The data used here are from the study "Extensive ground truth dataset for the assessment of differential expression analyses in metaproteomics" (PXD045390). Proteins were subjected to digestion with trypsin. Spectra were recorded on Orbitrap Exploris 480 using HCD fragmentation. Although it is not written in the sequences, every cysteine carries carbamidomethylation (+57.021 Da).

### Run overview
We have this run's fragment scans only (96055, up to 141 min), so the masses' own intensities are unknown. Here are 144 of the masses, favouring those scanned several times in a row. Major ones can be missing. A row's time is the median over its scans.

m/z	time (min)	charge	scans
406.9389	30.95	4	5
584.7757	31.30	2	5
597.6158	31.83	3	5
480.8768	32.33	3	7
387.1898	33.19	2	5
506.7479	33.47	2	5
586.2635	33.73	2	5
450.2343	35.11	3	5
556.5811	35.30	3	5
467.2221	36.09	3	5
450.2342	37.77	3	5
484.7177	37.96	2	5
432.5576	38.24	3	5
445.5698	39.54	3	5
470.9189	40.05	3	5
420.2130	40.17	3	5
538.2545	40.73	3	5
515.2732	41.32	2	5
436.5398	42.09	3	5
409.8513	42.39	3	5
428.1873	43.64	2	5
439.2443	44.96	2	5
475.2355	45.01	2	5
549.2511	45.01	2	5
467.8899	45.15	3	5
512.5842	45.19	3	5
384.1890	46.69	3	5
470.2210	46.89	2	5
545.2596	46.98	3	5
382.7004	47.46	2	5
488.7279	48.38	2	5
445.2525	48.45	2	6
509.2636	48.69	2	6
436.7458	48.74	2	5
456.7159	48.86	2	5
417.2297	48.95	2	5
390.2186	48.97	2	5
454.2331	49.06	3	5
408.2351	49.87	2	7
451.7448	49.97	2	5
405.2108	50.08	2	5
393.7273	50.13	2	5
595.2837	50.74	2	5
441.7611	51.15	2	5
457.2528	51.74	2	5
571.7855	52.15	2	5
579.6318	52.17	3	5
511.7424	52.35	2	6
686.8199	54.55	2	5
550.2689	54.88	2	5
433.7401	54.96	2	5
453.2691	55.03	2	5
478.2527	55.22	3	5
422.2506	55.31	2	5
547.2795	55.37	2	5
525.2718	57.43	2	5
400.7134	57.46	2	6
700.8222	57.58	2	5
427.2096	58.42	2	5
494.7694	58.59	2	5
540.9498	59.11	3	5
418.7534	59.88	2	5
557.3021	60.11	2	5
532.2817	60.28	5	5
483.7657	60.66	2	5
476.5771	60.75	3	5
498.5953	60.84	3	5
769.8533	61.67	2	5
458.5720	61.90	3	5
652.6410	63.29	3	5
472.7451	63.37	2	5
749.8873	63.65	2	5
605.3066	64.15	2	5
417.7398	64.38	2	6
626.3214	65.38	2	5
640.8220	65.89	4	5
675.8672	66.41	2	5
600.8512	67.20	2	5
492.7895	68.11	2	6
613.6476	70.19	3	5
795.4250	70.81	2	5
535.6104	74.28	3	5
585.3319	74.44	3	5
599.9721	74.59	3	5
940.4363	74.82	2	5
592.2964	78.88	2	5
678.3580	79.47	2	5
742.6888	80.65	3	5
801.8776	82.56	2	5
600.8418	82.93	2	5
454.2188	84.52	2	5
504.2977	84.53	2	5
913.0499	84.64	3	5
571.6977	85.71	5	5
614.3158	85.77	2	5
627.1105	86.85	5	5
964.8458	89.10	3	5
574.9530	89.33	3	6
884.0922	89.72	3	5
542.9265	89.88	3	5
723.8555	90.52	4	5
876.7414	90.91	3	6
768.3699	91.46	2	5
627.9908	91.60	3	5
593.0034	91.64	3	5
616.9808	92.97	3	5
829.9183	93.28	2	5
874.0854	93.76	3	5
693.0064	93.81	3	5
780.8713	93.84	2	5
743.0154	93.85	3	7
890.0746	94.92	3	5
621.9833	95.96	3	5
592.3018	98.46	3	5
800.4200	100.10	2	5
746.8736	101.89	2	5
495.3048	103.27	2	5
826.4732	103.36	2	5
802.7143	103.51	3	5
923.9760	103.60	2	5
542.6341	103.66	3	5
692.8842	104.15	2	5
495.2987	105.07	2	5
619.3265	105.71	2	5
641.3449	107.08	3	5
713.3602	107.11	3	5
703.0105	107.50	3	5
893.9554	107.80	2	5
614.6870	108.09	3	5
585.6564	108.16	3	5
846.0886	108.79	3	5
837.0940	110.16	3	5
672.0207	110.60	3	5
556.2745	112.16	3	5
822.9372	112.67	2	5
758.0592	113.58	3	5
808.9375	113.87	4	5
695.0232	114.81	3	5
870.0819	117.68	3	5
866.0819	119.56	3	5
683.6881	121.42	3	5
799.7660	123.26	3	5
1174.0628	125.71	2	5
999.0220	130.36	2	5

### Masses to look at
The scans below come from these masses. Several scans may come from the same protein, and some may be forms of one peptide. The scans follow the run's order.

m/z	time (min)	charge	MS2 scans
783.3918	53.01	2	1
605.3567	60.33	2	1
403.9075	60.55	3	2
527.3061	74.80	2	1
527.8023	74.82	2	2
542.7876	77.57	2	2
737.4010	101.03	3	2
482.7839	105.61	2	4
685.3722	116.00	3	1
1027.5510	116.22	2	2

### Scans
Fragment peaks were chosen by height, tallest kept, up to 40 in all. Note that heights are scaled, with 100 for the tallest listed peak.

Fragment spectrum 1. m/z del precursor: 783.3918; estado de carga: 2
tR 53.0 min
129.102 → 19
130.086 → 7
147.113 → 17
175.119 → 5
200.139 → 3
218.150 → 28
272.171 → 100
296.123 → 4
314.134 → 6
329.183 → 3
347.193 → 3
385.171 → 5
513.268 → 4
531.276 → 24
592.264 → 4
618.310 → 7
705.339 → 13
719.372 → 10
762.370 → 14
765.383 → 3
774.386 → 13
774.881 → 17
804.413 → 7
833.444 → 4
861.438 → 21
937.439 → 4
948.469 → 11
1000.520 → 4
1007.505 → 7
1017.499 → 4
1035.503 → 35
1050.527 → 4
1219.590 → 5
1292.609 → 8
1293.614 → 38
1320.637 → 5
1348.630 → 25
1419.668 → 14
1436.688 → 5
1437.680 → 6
Matched peaks: 129.102 y1-H2O+, 130.086 y1-NH3+, 147.113 y1+, 200.139 y2-H2O+, 218.150 y2+, 296.123 internal-PSE-H2O, 314.134 internal-PSE, 329.183 y3-H2O+, 347.193 y3+, 385.171 internal-PSEA, 513.268 y5-H2O+, 531.276 y5+, 592.264 b5+, 618.310 y6+, 705.339 y7+, 762.370 b7+, 774.386 precursor-H2O++, 774.881 precursor-NH3++, 804.413 y8+, 833.444 a8+, 861.438 b8+, 948.469 b9+, 1007.505 a10+, 1017.499 b10-H2O+, 1035.503 b10+, 1219.590 b12+, 1320.637 a13+, 1348.630 b13+, 1419.668 b14+
Best match: RCFGAGIVSSPSEAK (99%)
Protein: Phenylalanine-4-hydroxylase (phhA, Q1MI56, Rhizobium johnstonii)

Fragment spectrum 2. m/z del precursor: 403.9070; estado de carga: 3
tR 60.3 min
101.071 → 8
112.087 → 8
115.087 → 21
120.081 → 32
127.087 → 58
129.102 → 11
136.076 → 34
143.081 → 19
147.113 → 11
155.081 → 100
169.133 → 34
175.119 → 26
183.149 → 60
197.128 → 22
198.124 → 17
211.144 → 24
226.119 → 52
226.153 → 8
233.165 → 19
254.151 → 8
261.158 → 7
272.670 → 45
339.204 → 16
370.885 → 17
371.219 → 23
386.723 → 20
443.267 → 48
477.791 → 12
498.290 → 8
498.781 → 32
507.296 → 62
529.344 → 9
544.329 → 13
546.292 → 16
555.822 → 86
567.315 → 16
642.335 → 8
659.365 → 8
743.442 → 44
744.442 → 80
Matched peaks: 101.071 Imm-Q, 112.087 Imm-R-NH3, 169.133 a2+, 175.119 y1+, 197.128 b2+, 272.670 y4++, 339.204 internal-PQL, 370.885 y9+++, 371.219 y9+++ isotope, 386.723 y6++, 443.267 y7++, 498.290 y8-H2O++, 498.781 y8-NH3++, 507.296 y8++, 544.329 y4+, 555.822 y9++, 567.315 internal-PQLLD, 642.335 y5-NH3+, 659.365 y5+
Best match: VPQLLDVNRR (50%); or VPQLIDVNRR (50%)
Leucine and isoleucine cannot be told apart here.
Protein: Phenylalanine-4-hydroxylase (phhA, Q1MI56, Rhizobium johnstonii)

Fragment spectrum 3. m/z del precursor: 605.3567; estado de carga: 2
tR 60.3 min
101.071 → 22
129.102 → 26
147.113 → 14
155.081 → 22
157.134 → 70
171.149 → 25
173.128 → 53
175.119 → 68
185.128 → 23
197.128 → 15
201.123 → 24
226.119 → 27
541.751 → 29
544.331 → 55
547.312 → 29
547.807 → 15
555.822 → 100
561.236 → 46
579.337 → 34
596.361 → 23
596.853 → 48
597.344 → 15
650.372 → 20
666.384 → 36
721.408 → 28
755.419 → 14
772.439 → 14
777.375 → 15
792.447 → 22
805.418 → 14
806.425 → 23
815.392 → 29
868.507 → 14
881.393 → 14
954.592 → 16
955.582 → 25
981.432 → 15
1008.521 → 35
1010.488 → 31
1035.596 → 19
Matched peaks: 101.071 Imm-Q, 175.119 y1+, 197.128 b2+, 544.331 y4+, 547.312 y9-NH3++, 555.822 y9++, 666.384 b6+, 755.419 y6-NH3+, 772.439 y6+, 868.507 y7-NH3+, 1035.596 b9+
Best match: VPQLLDVNRR (50%); or VPQLIDVNRR (50%)
Leucine and isoleucine cannot be told apart here.
Protein: Phenylalanine-4-hydroxylase (phhA, Q1MI56, Rhizobium johnstonii)

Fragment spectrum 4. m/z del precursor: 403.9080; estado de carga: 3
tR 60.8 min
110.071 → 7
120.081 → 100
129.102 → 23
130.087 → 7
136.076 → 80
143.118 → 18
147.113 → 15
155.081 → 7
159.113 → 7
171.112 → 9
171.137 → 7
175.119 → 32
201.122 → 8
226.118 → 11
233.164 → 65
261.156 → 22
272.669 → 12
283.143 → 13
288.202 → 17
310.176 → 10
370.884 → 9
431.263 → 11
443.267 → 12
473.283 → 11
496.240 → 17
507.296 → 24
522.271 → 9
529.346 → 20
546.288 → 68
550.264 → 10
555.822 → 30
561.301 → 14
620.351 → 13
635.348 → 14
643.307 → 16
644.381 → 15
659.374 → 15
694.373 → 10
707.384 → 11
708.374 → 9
Matched peaks: 175.119 y1+, 272.669 y4++, 370.884 y9+++, 443.267 y7++, 507.296 y8++, 555.822 y9++
Best match: VPQLLDVNRR (45%); or VPQLIDVNRR (45%)
Leucine and isoleucine cannot be told apart here.
Protein: Phenylalanine-4-hydroxylase (phhA, Q1MI56, Rhizobium johnstonii)

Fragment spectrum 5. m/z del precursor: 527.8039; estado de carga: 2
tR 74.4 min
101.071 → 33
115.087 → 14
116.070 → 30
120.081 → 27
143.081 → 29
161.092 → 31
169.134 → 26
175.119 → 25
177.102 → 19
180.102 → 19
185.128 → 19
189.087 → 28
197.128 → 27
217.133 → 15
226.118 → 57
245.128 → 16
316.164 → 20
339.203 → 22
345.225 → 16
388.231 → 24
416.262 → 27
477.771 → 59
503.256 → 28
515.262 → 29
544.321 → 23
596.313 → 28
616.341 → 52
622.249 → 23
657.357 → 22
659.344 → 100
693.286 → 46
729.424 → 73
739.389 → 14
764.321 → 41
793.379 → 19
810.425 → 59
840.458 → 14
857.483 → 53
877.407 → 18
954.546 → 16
Matched peaks: 101.071 Imm-Q, 169.134 a2+, 175.119 y1+, 197.128 b2+, 339.203 internal-PQL, 388.231 y3+, 477.771 y8++, 503.256 y4+, 616.341 y5+, 729.424 y6+, 840.458 y7-NH3+, 857.483 y7+
Best match: VPQLLDVNR as its M+1 isotope (50%); or VPQLIDVNR as its M+1 isotope (50%)
Leucine and isoleucine cannot be told apart here.
Protein: Phenylalanine-4-hydroxylase (phhA, Q1MI56, Rhizobium johnstonii)

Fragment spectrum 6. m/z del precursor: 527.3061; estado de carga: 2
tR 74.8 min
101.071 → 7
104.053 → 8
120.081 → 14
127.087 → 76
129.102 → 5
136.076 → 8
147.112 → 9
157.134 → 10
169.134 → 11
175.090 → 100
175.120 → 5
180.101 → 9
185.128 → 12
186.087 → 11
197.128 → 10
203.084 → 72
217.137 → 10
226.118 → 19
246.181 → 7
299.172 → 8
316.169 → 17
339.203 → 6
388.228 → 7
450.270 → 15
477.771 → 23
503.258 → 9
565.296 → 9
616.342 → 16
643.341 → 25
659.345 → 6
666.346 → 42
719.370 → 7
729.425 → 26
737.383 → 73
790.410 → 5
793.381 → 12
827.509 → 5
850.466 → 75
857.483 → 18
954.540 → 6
Matched peaks: 101.071 Imm-Q, 169.134 a2+, 175.120 y1+, 197.128 b2+, 388.228 y3+, 477.771 y8++, 503.258 y4+, 616.342 y5+, 729.425 y6+, 857.483 y7+, 954.540 y8+
Best match: VPQLLDVNR (50%); or VPQLIDVNR (50%)
Leucine and isoleucine cannot be told apart here.
Protein: Phenylalanine-4-hydroxylase (phhA, Q1MI56, Rhizobium johnstonii)
Probable co-eluting peptide: AMLATDGFVK (2+), giving 147.112 y1+, 203.084 b2+, 246.181 y2+, 316.169 b3+, 450.270 y4+, 565.296 y5+, 666.346 y6+, 737.383 y7+, 850.466 y8+

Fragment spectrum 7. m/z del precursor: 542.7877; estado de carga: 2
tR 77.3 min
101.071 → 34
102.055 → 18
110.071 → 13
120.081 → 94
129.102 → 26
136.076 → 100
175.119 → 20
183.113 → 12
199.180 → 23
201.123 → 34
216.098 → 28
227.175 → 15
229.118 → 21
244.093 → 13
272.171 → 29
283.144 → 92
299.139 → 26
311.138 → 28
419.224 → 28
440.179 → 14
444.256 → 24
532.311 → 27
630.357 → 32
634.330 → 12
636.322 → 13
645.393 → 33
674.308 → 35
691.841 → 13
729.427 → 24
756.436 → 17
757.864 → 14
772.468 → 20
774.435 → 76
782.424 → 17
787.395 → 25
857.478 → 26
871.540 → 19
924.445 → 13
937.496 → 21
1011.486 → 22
Matched peaks: 101.071 Imm-Q, 102.055 Imm-E, 120.081 Imm-F, 129.102 y1-H2O+, 136.076 Imm-Y, 183.113 internal-LS-H2O, 199.180 internal-LL-CO, 201.123 internal-LS, 216.098 internal-SQ, 227.175 internal-LL, 283.144 a2+, 311.138 b2+, 419.224 y4+, 440.179 b3+, 532.311 y5+, 645.393 y6+, 774.435 y7+, 937.496 y8+
Best match: FYELLSQGK (98%)
Protein: Phenylalanine-4-hydroxylase (phhA, Q1MI56, Rhizobium johnstonii)
Probable co-eluting peptide: LDQFLSHLSGEEPR (3+), giving 175.119 y1+, 229.118 b2+, 272.171 y2+, 674.308 y6+, 787.395 y7+, 924.445 y8+, 1011.486 y9+

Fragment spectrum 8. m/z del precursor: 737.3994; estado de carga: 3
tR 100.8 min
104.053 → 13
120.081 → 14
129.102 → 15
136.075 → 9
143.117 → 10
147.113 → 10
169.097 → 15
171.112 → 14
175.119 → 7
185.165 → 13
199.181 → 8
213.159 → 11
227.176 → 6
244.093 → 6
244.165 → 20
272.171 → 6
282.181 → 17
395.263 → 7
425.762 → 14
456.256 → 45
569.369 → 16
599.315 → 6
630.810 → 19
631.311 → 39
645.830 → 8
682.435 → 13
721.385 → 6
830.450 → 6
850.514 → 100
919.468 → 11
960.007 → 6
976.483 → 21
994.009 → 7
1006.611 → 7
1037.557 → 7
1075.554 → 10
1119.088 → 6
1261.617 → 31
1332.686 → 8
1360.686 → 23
Matched peaks: 120.081 Imm-F, 169.097 internal-PA, 175.119 y1+, 199.181 internal-LI-CO, 227.176 internal-LI, 244.093 internal-NE, 282.181 internal-PAL, 395.263 internal-PALI, 425.762 y8++, 456.256 y4+, 631.311 b12++, 850.514 y8+, 919.468 b8+, 976.483 b9+, 1006.611 y10+, 1075.554 b10+, 1261.617 b12+, 1332.686 a13+, 1360.686 b13+
Best match: RLNETTGFGVEGVPALIPPSR (90%)
Protein: Phenylalanine-4-hydroxylase (phhA, Q1MI56, Rhizobium johnstonii)

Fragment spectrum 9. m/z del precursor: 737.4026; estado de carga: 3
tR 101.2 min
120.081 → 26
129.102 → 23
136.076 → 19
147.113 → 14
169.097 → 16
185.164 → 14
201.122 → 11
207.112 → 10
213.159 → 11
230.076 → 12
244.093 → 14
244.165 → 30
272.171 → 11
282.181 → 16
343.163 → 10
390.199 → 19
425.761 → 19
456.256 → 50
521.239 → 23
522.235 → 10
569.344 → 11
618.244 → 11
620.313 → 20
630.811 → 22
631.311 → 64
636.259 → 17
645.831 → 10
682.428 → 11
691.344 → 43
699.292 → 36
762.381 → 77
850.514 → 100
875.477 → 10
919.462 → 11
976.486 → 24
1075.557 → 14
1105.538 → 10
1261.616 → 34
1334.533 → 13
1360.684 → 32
Same precursor as scan 8 and at about the same time. Shared peaks include scan 8's b9+, b10+, b12+, b12++, b13+, y4+, y8+ and y8++.
Matched peaks: 120.081 Imm-F, 169.097 internal-PA, 244.093 internal-NE, 282.181 internal-PAL, 343.163 internal-GVEG, 425.761 y8++, 456.256 y4+, 569.344 y5+, 631.311 b12++, 682.428 y6+, 850.514 y8+, 919.462 b8+, 976.486 b9+, 1075.557 b10+, 1261.616 b12+, 1360.684 b13+
Best match: RLNETTGFGVEGVPALIPPSR (90%)
Protein: Phenylalanine-4-hydroxylase (phhA, Q1MI56, Rhizobium johnstonii)

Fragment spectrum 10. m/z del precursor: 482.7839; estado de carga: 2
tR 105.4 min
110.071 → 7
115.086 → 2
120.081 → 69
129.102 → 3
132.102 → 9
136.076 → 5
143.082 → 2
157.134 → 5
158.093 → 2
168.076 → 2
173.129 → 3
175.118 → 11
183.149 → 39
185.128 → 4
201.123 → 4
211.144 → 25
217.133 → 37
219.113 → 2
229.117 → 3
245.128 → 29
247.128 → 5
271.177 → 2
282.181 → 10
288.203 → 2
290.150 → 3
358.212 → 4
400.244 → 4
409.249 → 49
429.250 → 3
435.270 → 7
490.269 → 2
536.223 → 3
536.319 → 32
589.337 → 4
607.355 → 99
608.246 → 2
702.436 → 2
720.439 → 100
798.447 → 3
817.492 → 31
Matched peaks: 120.081 Imm-F, 157.134 internal-LA-CO, 158.093 y1-NH3+, 175.118 y1+, 183.149 internal-PL-CO, 185.128 internal-LA, 211.144 internal-PL, 217.133 a2+, 245.128 b2+, 271.177 y2-NH3+, 282.181 internal-PLA, 288.203 y2+, 358.212 b3+, 400.244 y7-H2O++, 409.249 y7++, 429.250 b4+, 435.270 y3+, 536.319 y4+, 607.355 y5+, 720.439 y6+, 817.492 y7+
Best match: FPLATFLR (99%)
Protein: Phenylalanine-4-hydroxylase (phhA, Q1MI56, Rhizobium johnstonii)

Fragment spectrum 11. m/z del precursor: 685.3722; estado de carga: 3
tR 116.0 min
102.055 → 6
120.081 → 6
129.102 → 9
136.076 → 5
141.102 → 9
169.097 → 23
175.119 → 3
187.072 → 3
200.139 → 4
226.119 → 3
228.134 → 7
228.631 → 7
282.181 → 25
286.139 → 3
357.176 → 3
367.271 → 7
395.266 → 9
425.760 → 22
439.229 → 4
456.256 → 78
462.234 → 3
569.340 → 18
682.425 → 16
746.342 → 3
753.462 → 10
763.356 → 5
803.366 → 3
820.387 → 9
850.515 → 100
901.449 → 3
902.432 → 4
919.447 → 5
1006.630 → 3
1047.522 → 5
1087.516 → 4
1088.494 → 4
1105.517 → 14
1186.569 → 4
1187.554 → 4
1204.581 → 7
Compared with scan 8, this peptide measures about 156.08 Da lighter. The peaks in common include scan 8's y1+, y4+, y8+ and y8++. Shifted by that mass: scan 8's b9+ to 820.387 (b8+ here), b12+ to 1105.517 (b11+ here), b13+ to 1204.581 (b12+ here).
Matched peaks: 102.055 Imm-E, 120.081 Imm-F, 141.102 internal-PA-CO, 169.097 internal-PA, 175.119 y1+, 187.072 internal-EG, 200.139 a2+, 228.134 b2+, 228.631 y4++, 282.181 internal-PAL, 286.139 internal-GVE, 357.176 b3+, 395.266 internal-PALI, 425.760 y8++, 439.229 y4-NH3+, 456.256 y4+, 569.340 y5+, 682.425 y6+, 746.342 b7-NH3+, 753.462 y7+, 763.356 b7+, 820.387 b8+, 850.515 y8+, 901.449 b9-H2O+, 902.432 b9-NH3+, 919.447 b9+, 1088.494 b11-NH3+, 1105.517 b11+, 1186.569 b12-H2O+, 1187.554 b12-NH3+, 1204.581 b12+
Best match: LNETTGFGVEGVPALIPPSR (99%)
Protein: Phenylalanine-4-hydroxylase (phhA, Q1MI56, Rhizobium johnstonii)

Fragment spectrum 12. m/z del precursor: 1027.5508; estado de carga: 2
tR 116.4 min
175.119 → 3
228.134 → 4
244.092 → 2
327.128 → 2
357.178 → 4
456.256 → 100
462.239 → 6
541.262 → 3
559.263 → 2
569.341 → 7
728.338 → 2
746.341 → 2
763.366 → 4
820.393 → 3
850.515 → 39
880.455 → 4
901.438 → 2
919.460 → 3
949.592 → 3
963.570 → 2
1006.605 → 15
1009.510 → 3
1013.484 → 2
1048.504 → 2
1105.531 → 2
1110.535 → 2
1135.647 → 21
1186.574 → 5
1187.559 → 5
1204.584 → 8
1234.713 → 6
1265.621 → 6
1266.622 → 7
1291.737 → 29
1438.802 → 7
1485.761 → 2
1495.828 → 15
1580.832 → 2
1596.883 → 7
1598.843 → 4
The same neutral mass as scan 11, in a different charge state and at about the same time. The peaks in common include scan 11's b8+, b9+, b11+, b12+, y1+, y4+, y5+ and y8+.
Matched peaks: 175.119 y1+, 228.134 b2+, 244.092 internal-NE, 357.178 b3+, 456.256 y4+, 541.262 b5-H2O+, 559.263 b5+, 569.341 y5+, 746.341 b7-NH3+, 763.366 b7+, 820.393 b8+, 850.515 y8+, 901.438 b9-H2O+, 919.460 b9+, 949.592 y9+, 1006.605 y10+, 1048.504 b10+, 1105.531 b11+, 1135.647 y11+, 1186.574 b12-H2O+, 1187.559 b12-NH3+, 1204.584 b12+, 1234.713 y12+, 1291.737 y13+, 1438.802 y14+, 1485.761 b15+, 1495.828 y15+, 1580.832 b16-H2O+, 1596.883 y16+, 1598.843 b16+
Best match: LNETTGFGVEGVPALIPPSR (99%)
Protein: Phenylalanine-4-hydroxylase (phhA, Q1MI56, Rhizobium johnstonii)

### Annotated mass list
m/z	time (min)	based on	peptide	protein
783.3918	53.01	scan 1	RCFGAGIVSSPSEAK	phhA
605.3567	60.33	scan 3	VPQLLDVNRR (I or L uncertain)	phhA
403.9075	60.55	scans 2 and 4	VPQLLDVNRR (I or L uncertain)	phhA
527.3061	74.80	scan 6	VPQLLDVNR (I or L uncertain)	phhA
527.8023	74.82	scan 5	VPQLLDVNR as its M+1 isotope (I or L uncertain)	phhA
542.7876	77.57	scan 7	FYELLSQGK	phhA
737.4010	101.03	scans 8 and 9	RLNETTGFGVEGVPALIPPSR	phhA
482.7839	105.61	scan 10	FPLATFLR	phhA
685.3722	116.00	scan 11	LNETTGFGVEGVPALIPPSR	phhA
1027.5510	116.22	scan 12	LNETTGFGVEGVPALIPPSR	phhA

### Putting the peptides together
- Scans 1, 2, 3, 4, 5, 6, 7, 8, 9, 10, 11 and 12: 7 peptides of Phenylalanine-4-hydroxylase (phhA, Q1MI56, Rhizobium johnstonii). These scans cover residues 61-107 and 178-192 of its 263 residues.